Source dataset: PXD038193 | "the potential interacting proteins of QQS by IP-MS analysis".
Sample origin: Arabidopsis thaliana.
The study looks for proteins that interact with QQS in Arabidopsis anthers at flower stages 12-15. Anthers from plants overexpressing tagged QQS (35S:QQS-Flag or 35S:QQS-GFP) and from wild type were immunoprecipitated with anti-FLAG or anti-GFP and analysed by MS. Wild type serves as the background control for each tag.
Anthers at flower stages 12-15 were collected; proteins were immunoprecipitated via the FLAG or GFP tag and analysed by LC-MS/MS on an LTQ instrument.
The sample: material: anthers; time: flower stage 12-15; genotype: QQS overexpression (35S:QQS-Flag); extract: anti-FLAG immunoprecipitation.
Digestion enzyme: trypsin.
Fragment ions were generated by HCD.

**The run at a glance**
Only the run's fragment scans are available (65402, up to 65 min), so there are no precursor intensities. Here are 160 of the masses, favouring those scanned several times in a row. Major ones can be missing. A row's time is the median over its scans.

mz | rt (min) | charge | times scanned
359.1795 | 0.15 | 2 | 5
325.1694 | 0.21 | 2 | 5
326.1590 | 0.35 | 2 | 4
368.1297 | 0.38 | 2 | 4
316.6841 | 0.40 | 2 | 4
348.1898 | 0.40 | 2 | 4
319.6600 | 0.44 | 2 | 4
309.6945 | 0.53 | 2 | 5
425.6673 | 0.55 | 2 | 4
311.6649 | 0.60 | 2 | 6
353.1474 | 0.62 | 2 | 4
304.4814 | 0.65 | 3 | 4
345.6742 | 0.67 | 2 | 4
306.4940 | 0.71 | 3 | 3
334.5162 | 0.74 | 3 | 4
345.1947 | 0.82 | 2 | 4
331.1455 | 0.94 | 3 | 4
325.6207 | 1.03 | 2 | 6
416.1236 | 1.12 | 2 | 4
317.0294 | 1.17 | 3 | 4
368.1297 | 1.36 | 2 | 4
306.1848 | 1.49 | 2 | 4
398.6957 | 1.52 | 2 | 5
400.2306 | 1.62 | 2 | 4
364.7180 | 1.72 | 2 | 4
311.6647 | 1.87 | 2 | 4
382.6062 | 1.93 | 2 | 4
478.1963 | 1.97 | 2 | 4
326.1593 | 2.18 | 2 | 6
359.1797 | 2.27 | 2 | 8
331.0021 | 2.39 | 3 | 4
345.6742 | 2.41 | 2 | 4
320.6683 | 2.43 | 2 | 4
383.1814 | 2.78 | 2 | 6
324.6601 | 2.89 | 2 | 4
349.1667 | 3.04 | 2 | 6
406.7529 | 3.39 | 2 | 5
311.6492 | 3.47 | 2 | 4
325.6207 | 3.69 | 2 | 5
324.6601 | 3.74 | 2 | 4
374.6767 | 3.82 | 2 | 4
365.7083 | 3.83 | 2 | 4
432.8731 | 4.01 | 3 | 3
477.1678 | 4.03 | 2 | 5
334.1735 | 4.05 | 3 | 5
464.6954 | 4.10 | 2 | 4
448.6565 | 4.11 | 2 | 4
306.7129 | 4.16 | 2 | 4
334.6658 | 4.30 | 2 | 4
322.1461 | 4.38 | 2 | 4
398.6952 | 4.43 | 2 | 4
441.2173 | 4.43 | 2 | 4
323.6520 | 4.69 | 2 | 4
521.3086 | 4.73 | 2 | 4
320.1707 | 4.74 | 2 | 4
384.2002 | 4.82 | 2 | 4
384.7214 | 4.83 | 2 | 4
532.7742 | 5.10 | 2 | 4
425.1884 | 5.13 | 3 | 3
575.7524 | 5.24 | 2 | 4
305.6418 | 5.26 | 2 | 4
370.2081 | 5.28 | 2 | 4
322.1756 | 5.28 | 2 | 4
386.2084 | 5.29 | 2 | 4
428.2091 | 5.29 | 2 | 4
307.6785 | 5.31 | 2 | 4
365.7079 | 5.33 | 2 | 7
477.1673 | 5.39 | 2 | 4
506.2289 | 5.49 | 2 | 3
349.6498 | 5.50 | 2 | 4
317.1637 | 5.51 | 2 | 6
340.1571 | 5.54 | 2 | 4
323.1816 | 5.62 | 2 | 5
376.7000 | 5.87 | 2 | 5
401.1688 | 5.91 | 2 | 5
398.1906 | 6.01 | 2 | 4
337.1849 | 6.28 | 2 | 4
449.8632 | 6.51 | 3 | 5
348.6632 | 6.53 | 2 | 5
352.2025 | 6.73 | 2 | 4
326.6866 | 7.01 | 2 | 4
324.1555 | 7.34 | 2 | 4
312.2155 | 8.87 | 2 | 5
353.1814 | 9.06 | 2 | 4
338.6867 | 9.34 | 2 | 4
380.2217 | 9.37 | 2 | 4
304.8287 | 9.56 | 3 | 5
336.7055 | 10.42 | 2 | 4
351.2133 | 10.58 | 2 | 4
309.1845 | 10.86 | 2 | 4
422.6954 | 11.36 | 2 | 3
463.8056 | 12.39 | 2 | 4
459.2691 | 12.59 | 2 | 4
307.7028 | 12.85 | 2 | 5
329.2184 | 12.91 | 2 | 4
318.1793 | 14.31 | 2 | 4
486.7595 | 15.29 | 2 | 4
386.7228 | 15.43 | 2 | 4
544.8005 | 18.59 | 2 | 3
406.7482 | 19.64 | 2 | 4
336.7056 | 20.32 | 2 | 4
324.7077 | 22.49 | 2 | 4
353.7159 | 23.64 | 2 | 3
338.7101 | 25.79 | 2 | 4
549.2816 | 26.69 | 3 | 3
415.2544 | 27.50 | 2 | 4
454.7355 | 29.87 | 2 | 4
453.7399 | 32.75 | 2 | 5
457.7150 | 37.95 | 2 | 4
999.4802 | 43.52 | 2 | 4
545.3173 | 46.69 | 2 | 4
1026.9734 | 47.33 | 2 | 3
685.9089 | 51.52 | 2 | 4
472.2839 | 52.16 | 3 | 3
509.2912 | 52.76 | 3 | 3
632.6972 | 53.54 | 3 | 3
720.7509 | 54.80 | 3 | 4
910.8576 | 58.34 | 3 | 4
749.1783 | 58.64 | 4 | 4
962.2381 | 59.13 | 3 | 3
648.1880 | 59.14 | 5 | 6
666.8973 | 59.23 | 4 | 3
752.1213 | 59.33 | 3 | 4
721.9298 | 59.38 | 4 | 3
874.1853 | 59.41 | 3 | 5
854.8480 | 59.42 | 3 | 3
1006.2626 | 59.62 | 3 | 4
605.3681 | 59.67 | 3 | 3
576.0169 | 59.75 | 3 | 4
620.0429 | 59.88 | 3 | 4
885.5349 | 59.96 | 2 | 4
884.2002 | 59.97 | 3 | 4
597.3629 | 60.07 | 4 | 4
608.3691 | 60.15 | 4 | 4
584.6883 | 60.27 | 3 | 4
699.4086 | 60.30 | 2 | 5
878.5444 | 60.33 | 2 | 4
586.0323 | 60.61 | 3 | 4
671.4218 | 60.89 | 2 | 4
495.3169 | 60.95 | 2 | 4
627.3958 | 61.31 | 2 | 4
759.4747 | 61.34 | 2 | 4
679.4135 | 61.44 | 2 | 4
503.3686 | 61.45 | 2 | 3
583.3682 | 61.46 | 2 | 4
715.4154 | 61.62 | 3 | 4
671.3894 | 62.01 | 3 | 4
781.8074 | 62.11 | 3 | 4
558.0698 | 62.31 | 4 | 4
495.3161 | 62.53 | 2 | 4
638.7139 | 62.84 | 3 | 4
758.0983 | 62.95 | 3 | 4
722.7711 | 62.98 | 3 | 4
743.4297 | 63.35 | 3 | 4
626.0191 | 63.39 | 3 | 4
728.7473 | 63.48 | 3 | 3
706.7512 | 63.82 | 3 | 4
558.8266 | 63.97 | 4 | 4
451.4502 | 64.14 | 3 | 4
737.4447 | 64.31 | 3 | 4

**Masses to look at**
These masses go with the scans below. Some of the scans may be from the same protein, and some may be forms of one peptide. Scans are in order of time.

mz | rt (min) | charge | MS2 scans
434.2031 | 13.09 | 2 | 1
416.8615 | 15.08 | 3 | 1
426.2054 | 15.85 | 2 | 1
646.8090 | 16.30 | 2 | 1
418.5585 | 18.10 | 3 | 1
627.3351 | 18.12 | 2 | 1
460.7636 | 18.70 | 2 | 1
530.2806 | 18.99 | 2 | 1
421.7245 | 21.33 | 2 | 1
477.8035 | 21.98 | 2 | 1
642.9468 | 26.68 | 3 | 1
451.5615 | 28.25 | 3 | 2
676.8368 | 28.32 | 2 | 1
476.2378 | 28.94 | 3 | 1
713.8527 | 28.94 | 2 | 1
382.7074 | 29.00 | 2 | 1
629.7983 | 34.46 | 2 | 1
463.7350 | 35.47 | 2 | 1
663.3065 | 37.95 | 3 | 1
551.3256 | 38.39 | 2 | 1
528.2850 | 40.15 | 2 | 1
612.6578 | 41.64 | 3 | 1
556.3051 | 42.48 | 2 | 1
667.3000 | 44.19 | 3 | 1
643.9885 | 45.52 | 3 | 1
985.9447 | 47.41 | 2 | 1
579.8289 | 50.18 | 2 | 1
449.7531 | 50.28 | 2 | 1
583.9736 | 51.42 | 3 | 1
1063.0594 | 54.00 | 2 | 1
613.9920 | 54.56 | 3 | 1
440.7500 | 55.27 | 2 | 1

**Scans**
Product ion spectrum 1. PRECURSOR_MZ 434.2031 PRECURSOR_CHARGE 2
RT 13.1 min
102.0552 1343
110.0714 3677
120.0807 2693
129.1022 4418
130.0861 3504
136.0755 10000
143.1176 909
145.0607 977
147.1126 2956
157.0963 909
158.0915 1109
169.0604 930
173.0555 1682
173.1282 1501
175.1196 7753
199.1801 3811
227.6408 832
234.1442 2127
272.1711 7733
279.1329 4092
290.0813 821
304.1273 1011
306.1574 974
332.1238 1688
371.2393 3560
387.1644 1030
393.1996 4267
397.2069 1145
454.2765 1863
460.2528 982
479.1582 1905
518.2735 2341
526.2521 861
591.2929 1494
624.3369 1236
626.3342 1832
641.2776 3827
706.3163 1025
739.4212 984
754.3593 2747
Interpretation: EGYM(ox)VPR [firm]
Peak labels:
a1	102.0552
Imm-Y	136.0755
y1-NH3	158.0915
b2-H2O	169.0604
y1	175.1196
y2	272.1711
b3-H2O	332.1238
y3	371.2393
y4-CH4SO	454.2765
b4-H2O	479.1582
y4	518.2735

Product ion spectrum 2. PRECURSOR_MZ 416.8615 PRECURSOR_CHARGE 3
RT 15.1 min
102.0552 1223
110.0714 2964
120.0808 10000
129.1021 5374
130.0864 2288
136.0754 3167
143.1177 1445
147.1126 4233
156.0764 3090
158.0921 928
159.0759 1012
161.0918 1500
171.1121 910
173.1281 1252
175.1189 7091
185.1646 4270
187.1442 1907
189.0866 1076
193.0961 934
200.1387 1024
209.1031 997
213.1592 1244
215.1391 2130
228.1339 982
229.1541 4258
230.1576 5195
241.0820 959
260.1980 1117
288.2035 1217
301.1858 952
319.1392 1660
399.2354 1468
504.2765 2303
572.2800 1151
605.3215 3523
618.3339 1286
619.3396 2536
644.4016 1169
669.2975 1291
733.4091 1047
Interpretation: EEAHLNTC(cam)FK [tentative]
Peak labels:
a1	102.0552
Imm-H	110.0714
Imm-F	120.0808
y1-H2O	129.1021
y1-NH3	130.0864
y1	147.1126
b2-H2O	241.0820
y5	669.2975

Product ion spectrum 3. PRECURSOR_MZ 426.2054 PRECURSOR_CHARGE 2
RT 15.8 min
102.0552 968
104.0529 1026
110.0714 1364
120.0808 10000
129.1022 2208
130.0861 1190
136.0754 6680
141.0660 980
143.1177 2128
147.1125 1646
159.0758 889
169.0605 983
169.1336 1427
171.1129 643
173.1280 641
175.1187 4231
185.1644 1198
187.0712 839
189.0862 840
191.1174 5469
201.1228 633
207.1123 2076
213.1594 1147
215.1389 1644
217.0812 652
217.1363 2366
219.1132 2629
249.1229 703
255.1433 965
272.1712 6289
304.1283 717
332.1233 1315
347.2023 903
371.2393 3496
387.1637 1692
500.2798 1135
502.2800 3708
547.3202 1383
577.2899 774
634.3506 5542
Against scan 1, this peptide measures about 16.00 Da lighter. Shared peaks include scan 1's y1, y2 and y3. Shifted by that mass: that scan's y4 to 502.2800.
Interpretation: EGYMVPR [good]
Peak labels:
a1	102.0552
Imm-M	104.0529
Imm-Y	136.0754
a2	159.0758
b2-H2O	169.0605
y1	175.1187
b2	187.0712
y2-NH3	255.1433
y2	272.1712
b3-H2O	332.1233
y3	371.2393
y4	502.2800

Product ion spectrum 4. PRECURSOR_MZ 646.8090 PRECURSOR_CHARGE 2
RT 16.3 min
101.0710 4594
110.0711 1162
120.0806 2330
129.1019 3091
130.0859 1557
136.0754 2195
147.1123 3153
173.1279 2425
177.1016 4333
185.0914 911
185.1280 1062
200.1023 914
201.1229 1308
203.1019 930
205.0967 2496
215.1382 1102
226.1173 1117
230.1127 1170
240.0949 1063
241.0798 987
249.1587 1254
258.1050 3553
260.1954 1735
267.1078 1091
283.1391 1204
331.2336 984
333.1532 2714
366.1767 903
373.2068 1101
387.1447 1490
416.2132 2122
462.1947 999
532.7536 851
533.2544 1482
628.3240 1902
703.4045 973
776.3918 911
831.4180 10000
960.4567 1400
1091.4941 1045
Interpretation: GFQEPGSNSEIK [good]
Peak labels:
Imm-Q	101.0710
Imm-F	120.0806
y1-H2O	129.1019
y1-NH3	130.0859
y1	147.1123
a2	177.1016
b2	205.0967
internal QE-CO	230.1127
internal QE-H2O	240.0949
internal QE	258.1050
y2	260.1954
b3	333.1532
y8++	416.2132
b4	462.1947
y8	831.4180
y9	960.4567

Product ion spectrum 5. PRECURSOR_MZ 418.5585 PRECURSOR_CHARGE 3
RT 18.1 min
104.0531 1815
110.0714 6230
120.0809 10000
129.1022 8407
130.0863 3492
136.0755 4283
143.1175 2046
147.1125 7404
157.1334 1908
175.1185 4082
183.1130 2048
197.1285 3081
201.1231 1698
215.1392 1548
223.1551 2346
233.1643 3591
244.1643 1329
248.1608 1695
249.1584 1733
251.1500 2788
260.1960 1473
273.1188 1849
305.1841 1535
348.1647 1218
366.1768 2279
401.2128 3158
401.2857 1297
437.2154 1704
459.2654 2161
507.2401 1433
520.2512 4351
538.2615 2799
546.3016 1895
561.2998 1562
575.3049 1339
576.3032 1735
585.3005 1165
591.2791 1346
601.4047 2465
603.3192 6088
Interpretation: HIDATLGSGNLR [firm]
Peak labels:
Imm-H	110.0714
y1	175.1185
a2	223.1551
b2	251.1500
b3-H2O	348.1647
b3	366.1768
b4	437.2154
y4	459.2654
b5-H2O	520.2512
b5	538.2615
y5	546.3016
y6	603.3192

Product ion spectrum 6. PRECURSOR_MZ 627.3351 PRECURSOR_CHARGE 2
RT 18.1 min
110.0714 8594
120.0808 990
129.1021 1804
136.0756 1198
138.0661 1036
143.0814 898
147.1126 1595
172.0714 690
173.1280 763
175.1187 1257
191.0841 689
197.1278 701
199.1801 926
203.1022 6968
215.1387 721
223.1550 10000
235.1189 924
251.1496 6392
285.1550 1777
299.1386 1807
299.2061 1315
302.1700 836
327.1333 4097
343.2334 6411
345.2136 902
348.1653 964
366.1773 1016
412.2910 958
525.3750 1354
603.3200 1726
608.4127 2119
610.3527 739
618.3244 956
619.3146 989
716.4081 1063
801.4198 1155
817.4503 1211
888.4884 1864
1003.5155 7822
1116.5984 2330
Same neutral mass as scan 5, in a different charge state and at about the same time. Shared peaks include that scan's b2, b3, y1 and y6.
Interpretation: HIDATLGSGNLR [firm]
Peak labels:
Imm-H	110.0714
internal GN	172.0714
y1	175.1187
internal TL-H2O	197.1278
internal TL	215.1387
a2	223.1550
b2	251.1496
internal GNL	285.1550
b3-H2O	348.1653
b3	366.1773
y6	603.3200
parent-H2O++	618.3244
y7	716.4081
y8	817.4503
y9	888.4884
y10	1003.5155
y11	1116.5984

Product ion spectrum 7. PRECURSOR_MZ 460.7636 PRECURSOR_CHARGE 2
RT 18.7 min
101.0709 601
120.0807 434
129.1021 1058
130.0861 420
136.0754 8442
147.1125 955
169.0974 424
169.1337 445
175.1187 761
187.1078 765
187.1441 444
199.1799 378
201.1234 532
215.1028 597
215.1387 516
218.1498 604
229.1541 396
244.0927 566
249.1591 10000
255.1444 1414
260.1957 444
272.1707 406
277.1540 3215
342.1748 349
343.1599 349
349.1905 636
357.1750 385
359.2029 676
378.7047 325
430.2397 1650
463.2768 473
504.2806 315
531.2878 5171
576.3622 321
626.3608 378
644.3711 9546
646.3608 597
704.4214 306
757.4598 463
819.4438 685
Interpretation: YIITASPR [firm]
Peak labels:
Imm-Y	136.0754
y1	175.1187
internal IT-CO	187.1441
internal IT	215.1387
a2	249.1591
y2-NH3	255.1444
y2	272.1707
b2	277.1540
y3-NH3	342.1748
internal TASP	357.1750
y3	359.2029
y4	430.2397
y5	531.2878
y6-H2O	626.3608
y6	644.3711
y7	757.4598

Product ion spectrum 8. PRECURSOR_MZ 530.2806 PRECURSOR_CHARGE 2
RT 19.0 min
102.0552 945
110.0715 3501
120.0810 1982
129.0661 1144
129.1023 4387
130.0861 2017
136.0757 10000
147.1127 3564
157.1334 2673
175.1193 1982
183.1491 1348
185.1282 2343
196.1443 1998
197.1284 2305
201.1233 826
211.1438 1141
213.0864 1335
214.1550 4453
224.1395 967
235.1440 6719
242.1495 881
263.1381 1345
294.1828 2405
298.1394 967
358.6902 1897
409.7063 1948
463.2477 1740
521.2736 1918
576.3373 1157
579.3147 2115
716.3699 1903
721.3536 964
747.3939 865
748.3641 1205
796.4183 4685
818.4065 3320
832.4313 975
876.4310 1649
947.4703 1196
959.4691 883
Interpretation: QIPAELTC(cam)K [firm]
Peak labels:
Imm-E	102.0552
y1-H2O	129.1023
y1-NH3	130.0861
y1	147.1127
a2	214.1550
b2-H2O	224.1395
b2	242.1495
internal PAE	298.1394
y7++	409.7063
y4	521.2736
y6	721.3536
y7	818.4065

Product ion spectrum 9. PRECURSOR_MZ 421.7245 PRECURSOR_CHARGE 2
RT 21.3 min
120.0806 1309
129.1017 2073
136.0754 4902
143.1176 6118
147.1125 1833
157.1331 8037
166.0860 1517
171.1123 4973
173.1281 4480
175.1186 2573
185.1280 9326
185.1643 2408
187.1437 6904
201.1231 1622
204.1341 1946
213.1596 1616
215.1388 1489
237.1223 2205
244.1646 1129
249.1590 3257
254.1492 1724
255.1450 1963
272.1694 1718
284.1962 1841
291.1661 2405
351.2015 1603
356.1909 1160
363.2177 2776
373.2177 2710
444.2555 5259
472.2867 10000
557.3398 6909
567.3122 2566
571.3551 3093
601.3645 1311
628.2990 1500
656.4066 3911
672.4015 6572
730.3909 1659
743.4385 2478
Interpretation: TLNYFGK [tentative]
Peak labels:
Imm-F	120.0806
y1-H2O	129.1017
Imm-Y	136.0754
y1	147.1125
a2	187.1437
y2	204.1341
b2	215.1388
y3	351.2015

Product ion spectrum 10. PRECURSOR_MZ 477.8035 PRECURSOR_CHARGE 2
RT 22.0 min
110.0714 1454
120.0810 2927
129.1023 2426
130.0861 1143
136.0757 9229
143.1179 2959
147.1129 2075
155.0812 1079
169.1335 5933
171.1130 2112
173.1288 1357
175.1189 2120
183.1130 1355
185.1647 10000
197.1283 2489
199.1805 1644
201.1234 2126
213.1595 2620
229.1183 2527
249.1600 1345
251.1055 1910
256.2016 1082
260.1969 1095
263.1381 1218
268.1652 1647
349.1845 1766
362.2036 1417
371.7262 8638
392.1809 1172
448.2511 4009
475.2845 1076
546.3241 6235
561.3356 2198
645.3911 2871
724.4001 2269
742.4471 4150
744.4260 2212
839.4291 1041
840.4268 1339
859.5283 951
Interpretation: IVPVAINTK [firm]
Peak labels:
y1-H2O	129.1023
y1-NH3	130.0861
y1	147.1129
a2	185.1647
b2	213.1595
internal PVA	268.1652
y3	362.2036
y7++	371.7262
y4	475.2845
y5	546.3241
y6	645.3911
y7	742.4471

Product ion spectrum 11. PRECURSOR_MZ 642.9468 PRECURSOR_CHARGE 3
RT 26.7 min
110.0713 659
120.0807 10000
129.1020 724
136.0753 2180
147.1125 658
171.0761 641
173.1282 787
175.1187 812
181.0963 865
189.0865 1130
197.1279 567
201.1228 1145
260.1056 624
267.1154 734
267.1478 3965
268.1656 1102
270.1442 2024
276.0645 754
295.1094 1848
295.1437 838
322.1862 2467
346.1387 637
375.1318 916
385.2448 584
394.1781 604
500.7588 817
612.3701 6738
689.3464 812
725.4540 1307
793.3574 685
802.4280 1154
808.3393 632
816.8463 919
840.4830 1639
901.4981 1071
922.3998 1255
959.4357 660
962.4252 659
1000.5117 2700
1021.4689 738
Interpretation: FFEEESHVEANGNDFR [good]
Peak labels:
Imm-H	110.0713
Imm-F	120.0807
y1	175.1187
a2	267.1478
b2	295.1437
y2	322.1862
y7	793.3574
y14-NH3++	808.3393
y14++	816.8463
y8	922.3998
y9	1021.4689

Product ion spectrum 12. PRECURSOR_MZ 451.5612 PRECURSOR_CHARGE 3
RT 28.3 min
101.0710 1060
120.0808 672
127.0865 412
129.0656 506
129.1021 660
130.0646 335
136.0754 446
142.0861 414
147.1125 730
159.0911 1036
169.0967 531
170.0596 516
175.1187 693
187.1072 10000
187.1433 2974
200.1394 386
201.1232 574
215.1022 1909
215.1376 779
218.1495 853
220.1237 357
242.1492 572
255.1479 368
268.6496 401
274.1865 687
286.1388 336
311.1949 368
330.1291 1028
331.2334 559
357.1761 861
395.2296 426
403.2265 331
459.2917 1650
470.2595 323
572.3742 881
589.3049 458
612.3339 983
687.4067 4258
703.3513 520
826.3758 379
Interpretation: WLQVGDDLNHR [speculative]
Peak labels:
Imm-Q	101.0710
Imm-W	159.0911
y1	175.1187
y7	826.3758

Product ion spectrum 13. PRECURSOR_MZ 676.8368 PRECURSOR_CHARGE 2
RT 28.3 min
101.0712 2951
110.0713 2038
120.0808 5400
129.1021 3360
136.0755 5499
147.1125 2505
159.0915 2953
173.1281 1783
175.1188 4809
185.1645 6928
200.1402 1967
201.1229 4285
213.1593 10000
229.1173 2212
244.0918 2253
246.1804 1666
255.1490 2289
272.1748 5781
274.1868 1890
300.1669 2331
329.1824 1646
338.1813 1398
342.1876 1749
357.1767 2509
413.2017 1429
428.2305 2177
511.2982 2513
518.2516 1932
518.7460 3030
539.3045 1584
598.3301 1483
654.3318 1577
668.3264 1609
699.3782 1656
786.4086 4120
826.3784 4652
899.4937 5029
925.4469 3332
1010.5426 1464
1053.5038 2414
Interpretation: WLQVGDDLNHR [firm]
Peak labels:
Imm-Q	101.0712
Imm-H	110.0713
Imm-W	159.0915
y1	175.1188
a2	272.1748
b2	300.1669
b3	428.2305
y9-H2O++	518.2516
y9-NH3++	518.7460
y4	539.3045
y5	654.3318
parent-NH3++	668.3264
y7	826.3784
y8	925.4469
y9	1053.5038

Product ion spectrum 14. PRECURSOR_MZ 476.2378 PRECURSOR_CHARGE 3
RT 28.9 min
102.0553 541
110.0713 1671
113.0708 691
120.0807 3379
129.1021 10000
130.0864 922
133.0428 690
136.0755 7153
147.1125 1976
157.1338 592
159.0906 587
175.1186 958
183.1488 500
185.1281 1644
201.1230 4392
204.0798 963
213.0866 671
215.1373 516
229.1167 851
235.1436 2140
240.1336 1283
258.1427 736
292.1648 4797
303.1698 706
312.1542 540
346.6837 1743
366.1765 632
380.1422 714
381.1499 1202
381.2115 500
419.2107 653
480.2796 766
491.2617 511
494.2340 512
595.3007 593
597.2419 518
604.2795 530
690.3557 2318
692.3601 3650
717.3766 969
Interpretation: C(cam)AIDHILEAEQK [good]
Peak labels:
Imm-E	102.0553
Imm-H	110.0713
y1-H2O	129.1021
y1-NH3	130.0864
a1	133.0428
y1	147.1125
a2	204.0798
y2-NH3	258.1427
b5	597.2419
y6	717.3766

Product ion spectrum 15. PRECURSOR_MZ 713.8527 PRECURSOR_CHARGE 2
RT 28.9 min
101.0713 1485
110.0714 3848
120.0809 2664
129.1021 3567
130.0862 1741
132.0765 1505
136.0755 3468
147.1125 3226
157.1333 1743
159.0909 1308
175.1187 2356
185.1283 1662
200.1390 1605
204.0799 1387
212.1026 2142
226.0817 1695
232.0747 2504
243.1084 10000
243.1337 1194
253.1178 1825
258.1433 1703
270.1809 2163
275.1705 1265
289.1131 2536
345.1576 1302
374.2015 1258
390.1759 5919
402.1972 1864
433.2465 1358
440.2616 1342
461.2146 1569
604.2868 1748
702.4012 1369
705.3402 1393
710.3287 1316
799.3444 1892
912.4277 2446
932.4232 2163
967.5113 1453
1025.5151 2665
Interpretation: C(cam)AIDHILEAEQK [firm]
Peak labels:
Imm-Q	101.0713
Imm-H	110.0714
y1-H2O	129.1021
y1-NH3	130.0862
y1	147.1125
a2	204.0799
b2	232.0747
y2-NH3	258.1433
y2	275.1705
b3	345.1576
y5	604.2868
parent-NH3++	705.3402
b6	710.3287
y8	967.5113

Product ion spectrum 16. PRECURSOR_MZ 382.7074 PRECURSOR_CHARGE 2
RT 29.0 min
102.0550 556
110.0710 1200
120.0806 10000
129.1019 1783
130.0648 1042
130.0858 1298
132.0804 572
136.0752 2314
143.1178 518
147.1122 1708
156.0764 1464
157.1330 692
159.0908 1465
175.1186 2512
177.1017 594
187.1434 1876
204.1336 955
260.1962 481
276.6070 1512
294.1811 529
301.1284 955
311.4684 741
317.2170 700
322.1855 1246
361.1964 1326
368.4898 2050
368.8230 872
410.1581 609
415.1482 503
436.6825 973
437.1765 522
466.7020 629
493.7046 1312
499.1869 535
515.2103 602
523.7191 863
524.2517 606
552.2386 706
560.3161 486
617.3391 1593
Interpretation: FGGWLGK [good]
Peak labels:
Imm-F	120.0806
y1-H2O	129.1019
y1-NH3	130.0858
y1	147.1122
Imm-W	159.0908
a2	177.1017
y2	204.1336
internal GGW	301.1284
y3	317.2170
y5	560.3161
y6	617.3391

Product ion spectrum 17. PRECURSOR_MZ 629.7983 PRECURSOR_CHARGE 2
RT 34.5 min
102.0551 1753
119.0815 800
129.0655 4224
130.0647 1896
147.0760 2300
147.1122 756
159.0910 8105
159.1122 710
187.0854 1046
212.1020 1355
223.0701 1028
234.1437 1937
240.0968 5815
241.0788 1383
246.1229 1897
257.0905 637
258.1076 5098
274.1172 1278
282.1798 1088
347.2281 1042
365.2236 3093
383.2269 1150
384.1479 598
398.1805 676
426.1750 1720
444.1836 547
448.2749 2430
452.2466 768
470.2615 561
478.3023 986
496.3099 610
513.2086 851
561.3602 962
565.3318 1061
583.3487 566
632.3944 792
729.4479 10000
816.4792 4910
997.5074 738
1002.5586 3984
Interpretation: TC(cam)TTVSWTFR [tentative]
Peak labels:
Imm-W	159.0910
y8	997.5074
Further peaks fit a co-eluting peptide: EQWSPALTISK [z=2] - y1 147.1122, y2 234.1437, b2 258.1076, y3 347.2281, y4 448.2749, y5 561.3602, y6 632.3944, y7 729.4479, y8 816.4792, y9 1002.5586

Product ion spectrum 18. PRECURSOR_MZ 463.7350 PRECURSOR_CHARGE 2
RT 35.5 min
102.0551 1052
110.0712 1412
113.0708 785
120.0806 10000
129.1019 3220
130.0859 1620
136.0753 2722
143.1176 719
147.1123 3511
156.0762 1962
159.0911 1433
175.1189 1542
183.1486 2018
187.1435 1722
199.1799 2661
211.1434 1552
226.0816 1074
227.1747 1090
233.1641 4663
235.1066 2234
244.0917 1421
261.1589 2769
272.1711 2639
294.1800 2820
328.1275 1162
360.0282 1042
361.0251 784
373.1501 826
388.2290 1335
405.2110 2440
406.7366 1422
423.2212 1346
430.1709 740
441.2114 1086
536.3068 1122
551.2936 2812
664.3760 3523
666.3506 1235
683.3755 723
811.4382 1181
Interpretation: ENFLEFK [firm]
Peak labels:
a1	102.0551
Imm-F	120.0806
y1-H2O	129.1019
y1-NH3	130.0859
y1	147.1123
b2-H2O	226.0816
b2	244.0917
y2	294.1800
b3-H2O	373.1501
y3-H2O	405.2110
y3	423.2212
y4	536.3068
y5-NH3	666.3506
y5	683.3755

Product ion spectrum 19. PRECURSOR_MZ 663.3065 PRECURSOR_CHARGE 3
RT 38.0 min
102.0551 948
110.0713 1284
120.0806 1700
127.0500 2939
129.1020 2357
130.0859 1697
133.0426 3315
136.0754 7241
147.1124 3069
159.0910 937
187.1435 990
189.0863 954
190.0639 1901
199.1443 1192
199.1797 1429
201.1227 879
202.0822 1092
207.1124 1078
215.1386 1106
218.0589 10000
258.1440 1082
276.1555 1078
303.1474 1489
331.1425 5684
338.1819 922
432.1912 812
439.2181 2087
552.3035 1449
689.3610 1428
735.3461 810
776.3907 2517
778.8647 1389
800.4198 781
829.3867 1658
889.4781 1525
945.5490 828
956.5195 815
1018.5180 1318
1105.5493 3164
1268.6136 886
Interpretation: C(cam)GLTSSNYSELSHLYEK [firm]
Peak labels:
Imm-E	102.0551
Imm-H	110.0713
y1-H2O	129.1020
y1-NH3	130.0859
a1	133.0426
Imm-Y	136.0754
y1	147.1124
internal LT-CO	187.1435
internal TS	189.0863
a2	190.0639
internal LS	201.1227
internal SN	202.0822
internal LT	215.1386
b2	218.0589
y2-H2O	258.1440
y2	276.1555
a3	303.1474
b3	331.1425
internal LSH	338.1819
b4	432.1912
y3	439.2181
y4	552.3035
y5	689.3610
y12++	735.3461
y6	776.3907
y13++	778.8647
y14++	829.3867
y7	889.4781
y8	1018.5180
y9	1105.5493
y10	1268.6136

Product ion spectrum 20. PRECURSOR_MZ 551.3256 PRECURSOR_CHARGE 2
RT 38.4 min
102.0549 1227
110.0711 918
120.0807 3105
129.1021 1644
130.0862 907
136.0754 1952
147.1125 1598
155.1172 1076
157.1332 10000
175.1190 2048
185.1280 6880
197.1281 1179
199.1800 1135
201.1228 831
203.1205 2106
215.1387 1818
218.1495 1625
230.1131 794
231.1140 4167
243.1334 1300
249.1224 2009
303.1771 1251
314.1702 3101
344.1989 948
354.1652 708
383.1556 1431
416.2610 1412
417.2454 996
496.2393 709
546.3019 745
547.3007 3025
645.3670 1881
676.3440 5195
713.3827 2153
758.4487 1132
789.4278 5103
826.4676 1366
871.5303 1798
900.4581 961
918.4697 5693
Interpretation: VMLIVNVASR [firm]
Peak labels:
y1	175.1190
a2	203.1205
b2	231.1140
b3	344.1989
y5	546.3019
y6	645.3670
y7	758.4487
y8	871.5303

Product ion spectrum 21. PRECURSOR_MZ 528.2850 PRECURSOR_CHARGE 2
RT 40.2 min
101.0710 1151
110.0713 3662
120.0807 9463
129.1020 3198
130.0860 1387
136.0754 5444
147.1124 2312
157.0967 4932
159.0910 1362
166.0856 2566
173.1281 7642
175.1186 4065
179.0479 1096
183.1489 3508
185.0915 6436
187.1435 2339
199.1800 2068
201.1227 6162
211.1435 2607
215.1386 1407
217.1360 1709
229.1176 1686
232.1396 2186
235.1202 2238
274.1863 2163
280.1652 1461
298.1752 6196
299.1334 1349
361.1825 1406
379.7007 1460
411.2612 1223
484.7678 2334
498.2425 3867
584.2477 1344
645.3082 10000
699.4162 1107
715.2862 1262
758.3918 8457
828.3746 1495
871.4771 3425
Interpretation: SPIIFHEGR [firm]
Peak labels:
Imm-H	110.0713
Imm-F	120.0807
a2	157.0967
y1	175.1186
internal PI-CO	183.1489
b2	185.0915
internal PI	211.1435
y2	232.1396
b3-H2O	280.1652
b3	298.1752
y3	361.1825
y6++	379.7007
b4	411.2612
y8++	484.7678
y4	498.2425
y5	645.3082
y6	758.3918
y7	871.4771

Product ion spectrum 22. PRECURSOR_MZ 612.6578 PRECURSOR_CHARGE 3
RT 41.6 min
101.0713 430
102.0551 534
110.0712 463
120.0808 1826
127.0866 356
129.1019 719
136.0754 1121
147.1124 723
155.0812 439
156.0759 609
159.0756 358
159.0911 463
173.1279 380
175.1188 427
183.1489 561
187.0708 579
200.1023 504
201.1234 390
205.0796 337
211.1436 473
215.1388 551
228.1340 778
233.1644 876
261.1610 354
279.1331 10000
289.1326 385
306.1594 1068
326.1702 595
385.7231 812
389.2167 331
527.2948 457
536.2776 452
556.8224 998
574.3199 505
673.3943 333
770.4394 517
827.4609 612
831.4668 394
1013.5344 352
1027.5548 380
Interpretation: FIQAYVTGEGPVENLAK [firm]
Peak labels:
Imm-Q	101.0713
Imm-E	102.0551
Imm-F	120.0808
y1-H2O	129.1019
Imm-Y	136.0754
y1	147.1124
y2-NH3	201.1234
a2	233.1644
b2	261.1610
internal PVE	326.1702
y7++	385.7231
b3	389.2167
y5	574.3199
y6	673.3943
y7	770.4394
y8	827.4609
y10	1013.5344

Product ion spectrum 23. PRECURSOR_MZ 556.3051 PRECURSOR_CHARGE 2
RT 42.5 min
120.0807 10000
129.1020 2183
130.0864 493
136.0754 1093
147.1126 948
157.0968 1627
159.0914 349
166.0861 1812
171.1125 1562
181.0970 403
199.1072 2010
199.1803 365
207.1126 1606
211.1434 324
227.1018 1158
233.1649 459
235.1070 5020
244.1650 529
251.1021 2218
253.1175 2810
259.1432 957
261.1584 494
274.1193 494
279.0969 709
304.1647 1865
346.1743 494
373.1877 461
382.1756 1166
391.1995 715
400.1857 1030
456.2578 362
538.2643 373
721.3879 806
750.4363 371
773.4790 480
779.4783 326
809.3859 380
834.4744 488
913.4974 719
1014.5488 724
Interpretation: PTYEITFLK [fair]
Peak labels:
Imm-F	120.0807
y1-H2O	129.1020
y1-NH3	130.0864
Imm-Y	136.0754
y1	147.1126
a2	171.1125
b2-H2O	181.0970
b2	199.1072
y6	750.4363
y7	913.4974
y8	1014.5488

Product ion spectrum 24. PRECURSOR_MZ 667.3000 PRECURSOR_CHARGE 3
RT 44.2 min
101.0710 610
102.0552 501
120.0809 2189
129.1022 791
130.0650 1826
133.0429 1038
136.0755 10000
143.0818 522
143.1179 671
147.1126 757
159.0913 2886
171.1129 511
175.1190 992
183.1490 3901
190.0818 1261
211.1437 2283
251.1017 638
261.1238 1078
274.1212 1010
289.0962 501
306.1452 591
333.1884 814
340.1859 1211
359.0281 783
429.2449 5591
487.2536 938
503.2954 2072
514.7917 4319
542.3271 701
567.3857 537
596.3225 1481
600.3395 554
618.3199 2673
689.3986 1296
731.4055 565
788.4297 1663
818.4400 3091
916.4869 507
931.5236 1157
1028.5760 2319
Interpretation: VGSYDESWC(cam)QGLDGLASR [good]
Peak labels:
Imm-Q	101.0710
Imm-E	102.0552
a2	129.1022
Imm-C(cam)	133.0429
Imm-Y	136.0755
internal GL-CO	143.1179
Imm-W	159.0913
internal GL	171.1129
y1	175.1190
internal SY	251.1017
internal SW	274.1212
internal C(cam)Q	289.0962
y3	333.1884
y4-NH3	429.2449
y5	503.2954
y6	618.3199
y7	731.4055
y8	788.4297
y9	916.4869

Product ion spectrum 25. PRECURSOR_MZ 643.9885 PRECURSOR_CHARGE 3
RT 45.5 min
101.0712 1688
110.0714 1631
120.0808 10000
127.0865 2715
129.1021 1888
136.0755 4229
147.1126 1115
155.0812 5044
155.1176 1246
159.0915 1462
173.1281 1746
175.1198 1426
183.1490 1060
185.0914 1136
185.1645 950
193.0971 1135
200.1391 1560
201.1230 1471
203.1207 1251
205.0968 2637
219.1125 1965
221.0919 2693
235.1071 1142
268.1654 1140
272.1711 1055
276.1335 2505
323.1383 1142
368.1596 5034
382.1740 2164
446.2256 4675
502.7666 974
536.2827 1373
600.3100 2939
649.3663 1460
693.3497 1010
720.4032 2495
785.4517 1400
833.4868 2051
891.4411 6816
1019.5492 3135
Interpretation: AGTTDVFAYLPGHPDNVR [good]
Peak labels:
a2	101.0712
Imm-H	110.0714
Imm-F	120.0808
Imm-Y	136.0755
y1	175.1198
internal LPG	268.1654
internal FAY	382.1740
y8++	446.2256
y9++	502.7666
y5	600.3100
y12++	693.3497
y8	891.4411

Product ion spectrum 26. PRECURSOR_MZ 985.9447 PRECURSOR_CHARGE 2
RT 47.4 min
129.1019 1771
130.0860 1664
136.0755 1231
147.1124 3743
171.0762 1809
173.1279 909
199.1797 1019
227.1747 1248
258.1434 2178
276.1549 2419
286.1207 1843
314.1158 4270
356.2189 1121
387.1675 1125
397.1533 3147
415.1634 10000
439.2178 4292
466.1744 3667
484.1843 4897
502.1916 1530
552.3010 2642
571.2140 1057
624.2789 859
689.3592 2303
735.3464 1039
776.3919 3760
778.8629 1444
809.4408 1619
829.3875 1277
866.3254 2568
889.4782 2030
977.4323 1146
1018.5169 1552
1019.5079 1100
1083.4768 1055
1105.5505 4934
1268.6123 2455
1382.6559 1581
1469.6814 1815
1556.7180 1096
Relative to scan 19, this peptide measures about 17.02 Da lighter. Shared peaks include scan 19's y6, y7, y8, y9, y10, y12++, y13++ and y14++. Moved by the same mass: scan 19's b3 to 314.1158, b4 to 415.1634.
Interpretation: C(pyrocam)GLTSSNYSELSHLYEK [fair]
Peak labels:
y1-H2O	129.1019
y1-NH3	130.0860
Imm-Y	136.0755
y1	147.1124
y2-H2O	258.1434
y2	276.1549
a3	286.1207
b3	314.1158
a4	387.1675
b4-H2O	397.1533
b4	415.1634
y3	439.2178
b5-H2O	484.1843
b5	502.1916
y4	552.3010
b6-H2O	571.2140
y5	689.3592
y12++	735.3464
y6	776.3919
y13++	778.8629
y14++	829.3875
b8	866.3254
y7	889.4782
parent-NH3++	977.4323
y8	1018.5169
y9	1105.5505
y10	1268.6123
y11	1382.6559
y12	1469.6814
y13	1556.7180

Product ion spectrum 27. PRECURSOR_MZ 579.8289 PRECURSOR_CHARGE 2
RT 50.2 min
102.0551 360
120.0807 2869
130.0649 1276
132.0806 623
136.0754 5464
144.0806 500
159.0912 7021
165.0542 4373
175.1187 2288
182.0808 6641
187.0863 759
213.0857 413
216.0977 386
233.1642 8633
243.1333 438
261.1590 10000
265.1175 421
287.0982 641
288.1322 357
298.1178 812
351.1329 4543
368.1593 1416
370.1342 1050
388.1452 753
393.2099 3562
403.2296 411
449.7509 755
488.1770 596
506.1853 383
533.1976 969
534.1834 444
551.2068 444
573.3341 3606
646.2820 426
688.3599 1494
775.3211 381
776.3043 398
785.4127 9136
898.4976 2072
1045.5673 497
Interpretation: IFLPDGLLDR [firm]
Peak labels:
Imm-F	120.0807
y1	175.1187
internal PD	213.0857
a2	233.1642
b2	261.1590
y7++	393.2099
y3	403.2296
y8++	449.7509
y5	573.3341
y6	688.3599
y7	785.4127
y8	898.4976
y9	1045.5673

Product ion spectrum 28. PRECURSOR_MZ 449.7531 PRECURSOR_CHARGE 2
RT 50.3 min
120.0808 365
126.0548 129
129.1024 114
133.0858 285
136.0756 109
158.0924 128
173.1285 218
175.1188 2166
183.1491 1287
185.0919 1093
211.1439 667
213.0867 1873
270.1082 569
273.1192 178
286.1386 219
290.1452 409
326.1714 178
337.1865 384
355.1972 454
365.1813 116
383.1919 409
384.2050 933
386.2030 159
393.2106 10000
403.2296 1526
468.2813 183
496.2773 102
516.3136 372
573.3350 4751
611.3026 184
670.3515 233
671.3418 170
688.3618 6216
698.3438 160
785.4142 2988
Relative to scan 27, the neutral mass is about 260.15 Da lighter. Recurring here: scan 27's y1, y3, y5, y6, y7 and y7++.
Interpretation: LPDGLLDR [firm]
Peak labels:
y1-NH3	158.0924
y1	175.1188
a2	183.1491
internal PD-CO	185.0919
b2	211.1439
internal PD	213.0867
internal PDG	270.1082
y2-NH3	273.1192
internal DGL	286.1386
y2	290.1452
b3	326.1714
a4	355.1972
b4-H2O	365.1813
b4	383.1919
y7-H2O++	384.2050
y3-NH3	386.2030
y7++	393.2106
y3	403.2296
a5	468.2813
b5	496.2773
y4	516.3136
y5	573.3350
internal PDGLLD	611.3026
y6-H2O	670.3515
y6-NH3	671.3418
y6	688.3618
y7	785.4142

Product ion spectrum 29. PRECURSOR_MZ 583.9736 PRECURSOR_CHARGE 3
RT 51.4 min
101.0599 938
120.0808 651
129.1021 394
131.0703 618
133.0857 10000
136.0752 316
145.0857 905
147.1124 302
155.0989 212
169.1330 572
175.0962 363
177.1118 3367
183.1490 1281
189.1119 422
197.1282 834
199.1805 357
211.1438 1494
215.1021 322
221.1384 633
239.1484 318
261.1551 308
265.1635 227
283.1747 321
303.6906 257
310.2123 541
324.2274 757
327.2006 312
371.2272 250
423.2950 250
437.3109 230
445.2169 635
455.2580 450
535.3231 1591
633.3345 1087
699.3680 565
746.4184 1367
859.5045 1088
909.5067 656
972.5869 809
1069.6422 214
Interpretation: VDVNGPSTAPIYEFLK [good]
Peak labels:
Imm-F	120.0808
y1-H2O	129.1021
Imm-Y	136.0752
y1	147.1124
b2	215.1021
y7++	455.2580
y11++	633.3345
y5	699.3680
y7	909.5067

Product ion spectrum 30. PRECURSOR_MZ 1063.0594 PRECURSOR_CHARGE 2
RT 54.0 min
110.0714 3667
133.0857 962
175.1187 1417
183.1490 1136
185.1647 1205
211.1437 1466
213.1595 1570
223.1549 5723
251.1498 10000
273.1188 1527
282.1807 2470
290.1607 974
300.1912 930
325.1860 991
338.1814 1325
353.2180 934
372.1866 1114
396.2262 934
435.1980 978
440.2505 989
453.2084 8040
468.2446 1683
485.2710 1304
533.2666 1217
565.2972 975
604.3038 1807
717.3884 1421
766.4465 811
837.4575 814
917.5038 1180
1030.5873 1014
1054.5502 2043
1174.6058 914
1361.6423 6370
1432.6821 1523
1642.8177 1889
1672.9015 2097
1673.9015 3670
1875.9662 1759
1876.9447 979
Interpretation: HLSDPFGNNLLTVIAGTAER [good]
Peak labels:
Imm-H	110.0714
y1	175.1187
internal VI-CO	185.1647
internal VI	213.1595
a2	223.1549
b2	251.1498
b3	338.1814
b4-H2O	435.1980
b4	453.2084
y5	533.2666
y6	604.3038
y7	717.3884
y9	917.5038
y10	1030.5873
parent-NH3++	1054.5502
y16	1672.9015
y16 iso1	1673.9015

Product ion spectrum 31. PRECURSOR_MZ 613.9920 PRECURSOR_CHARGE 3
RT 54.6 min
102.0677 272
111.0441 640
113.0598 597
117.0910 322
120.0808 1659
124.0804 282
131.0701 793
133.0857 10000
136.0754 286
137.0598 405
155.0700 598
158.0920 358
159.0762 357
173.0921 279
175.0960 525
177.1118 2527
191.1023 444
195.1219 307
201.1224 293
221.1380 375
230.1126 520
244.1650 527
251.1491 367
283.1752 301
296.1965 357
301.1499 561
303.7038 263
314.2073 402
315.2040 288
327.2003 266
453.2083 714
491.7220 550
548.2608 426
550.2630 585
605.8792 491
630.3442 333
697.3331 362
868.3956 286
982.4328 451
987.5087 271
Interpretation: HLSDPFGNNLLTVIAGTA [good]
Peak labels:
Imm-F	120.0808
y2-H2O	173.0921
y2	191.1023
y3-H2O	230.1126
b2	251.1491
internal LTV-H2O	296.1965
y4-H2O	301.1499
internal LTV	314.2073
b4	453.2083
b9++	491.7220
b10++	548.2608
b5	550.2630
b6	697.3331
b8	868.3956
b9	982.4328

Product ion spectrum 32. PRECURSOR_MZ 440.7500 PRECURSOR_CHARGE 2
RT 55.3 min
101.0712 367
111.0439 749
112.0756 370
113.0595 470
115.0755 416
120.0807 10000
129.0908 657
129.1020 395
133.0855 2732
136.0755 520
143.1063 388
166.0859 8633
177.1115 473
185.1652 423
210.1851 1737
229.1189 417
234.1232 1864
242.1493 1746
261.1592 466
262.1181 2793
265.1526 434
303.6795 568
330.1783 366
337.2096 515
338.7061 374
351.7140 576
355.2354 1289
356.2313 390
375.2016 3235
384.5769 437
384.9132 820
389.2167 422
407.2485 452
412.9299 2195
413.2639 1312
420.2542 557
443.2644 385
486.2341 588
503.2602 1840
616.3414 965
Interpretation: NFLQLVF [good]
Peak labels:
Imm-Q	101.0712
Imm-F	120.0807
y1	166.0859
a2	234.1232
internal LQ	242.1493
internal FL	261.1592
b2	262.1181
y2	265.1526
internal LQL	355.2354
b3	375.2016
internal FLQ	389.2167
b4-NH3	486.2341
b4	503.2602
b5	616.3414

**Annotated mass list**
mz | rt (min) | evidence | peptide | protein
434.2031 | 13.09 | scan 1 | EGYM(ox)VPR | GPAT6
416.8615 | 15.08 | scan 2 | EEAHLNTC(cam)FK (uncertain) | MOB1A (or a close relative), if the peptide is right
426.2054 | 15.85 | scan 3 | EGYMVPR | GPAT6
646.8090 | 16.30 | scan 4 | GFQEPGSNSEIK | GPX1
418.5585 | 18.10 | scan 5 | HIDATLGSGNLR | MOB1A (or a close relative)
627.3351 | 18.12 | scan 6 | HIDATLGSGNLR | MOB1A (or a close relative)
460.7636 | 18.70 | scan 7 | YIITASPR | GPAT6
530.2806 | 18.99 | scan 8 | QIPAELTC(cam)K | GPAT6
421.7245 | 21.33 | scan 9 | TLNYFGK (only a guess) | LHCB5, if the peptide is right
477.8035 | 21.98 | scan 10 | IVPVAINTK | GPAT6
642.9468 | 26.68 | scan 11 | FFEEESHVEANGNDFR | CYP73A5
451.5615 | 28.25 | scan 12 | WLQVGDDLNHR (only a guess) | CYP73A5, if the peptide is right
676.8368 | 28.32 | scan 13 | WLQVGDDLNHR | CYP73A5
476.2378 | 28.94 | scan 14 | C(cam)AIDHILEAEQK | CYP73A5
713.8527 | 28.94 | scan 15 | C(cam)AIDHILEAEQK | CYP73A5
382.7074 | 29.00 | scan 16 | FGGWLGK | Replication factor C subunit 1 (A0A7G2FCM3)
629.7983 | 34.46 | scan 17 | TC(cam)TTVSWTFR (uncertain) | ARID5 (or a close relative), if the peptide is right
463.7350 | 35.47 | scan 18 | ENFLEFK | ARID5
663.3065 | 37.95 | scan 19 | C(cam)GLTSSNYSELSHLYEK | GPX1
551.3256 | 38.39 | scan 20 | VMLIVNVASR | GPX1
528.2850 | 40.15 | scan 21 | SPIIFHEGR | GPAT6
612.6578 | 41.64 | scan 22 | FIQAYVTGEGPVENLAK | LHCB5
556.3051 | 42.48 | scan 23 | PTYEITFLK (uncertain) | GPAT6, if the peptide is right
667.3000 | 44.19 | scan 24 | VGSYDESWC(cam)QGLDGLASR | FBA1
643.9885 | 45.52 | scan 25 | AGTTDVFAYLPGHPDNVR | Replication factor C subunit 1 (A0A7G2FCM3)
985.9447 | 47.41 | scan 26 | C(pyrocam)GLTSSNYSELSHLYEK (uncertain) | GPX1, if the peptide is right
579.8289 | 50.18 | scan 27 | IFLPDGLLDR | LHCB5
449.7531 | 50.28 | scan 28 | LPDGLLDR | LHCB5
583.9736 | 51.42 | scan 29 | VDVNGPSTAPIYEFLK | GPX1
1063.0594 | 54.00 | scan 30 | HLSDPFGNNLLTVIAGTAER | LHCB5
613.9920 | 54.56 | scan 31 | HLSDPFGNNLLTVIAGTA | LHCB5
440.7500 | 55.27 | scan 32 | NFLQLVF | Replication factor C subunit 1 (A0A7G2FCM3)

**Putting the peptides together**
- Scans 1, 3, 7, 8, 10 and 21: 5 peptides of Glycerol-3-phosphate 2-O-acyltransferase 6 (GPAT6, O80437). These scans cover residues 127-134, 213-219, 232-240, 400-408 and 443-451 of its 501 residues. Scan 23 may belong here too.
- Scans 4, 19, 20 and 29: 4 peptides of Phospholipid hydroperoxide glutathione peroxidase 1, chloroplastic (GPX1, P52032). These scans cover residues 101-127, 144-155 and 172-187 of its 236 residues. Scan 26 may belong here too.
- Scans 11, 13, 14 and 15: 3 peptides of Trans-cinnamate 4-monooxygenase (CYP73A5, P92994). These scans cover residues 46-56, 277-288 and 421-436 of its 505 residues. Scan 12 may belong here too.
- Scans 16, 25 and 32: 3 peptides of Replication factor C subunit 1 (AT9943_LOCUS19747, A0A7G2FCM3). These scans cover residues 208-214, 274-291 and 1101-1107 of its 1341 residues.
- Scans 22, 27, 28, 30 and 31: 5 peptides of Chlorophyll a-b binding protein CP26, chloroplastic (LHCB5, Q9XF89). These scans cover residues 69-78 and 240-276 of its 280 residues. Scan 9 may belong here too.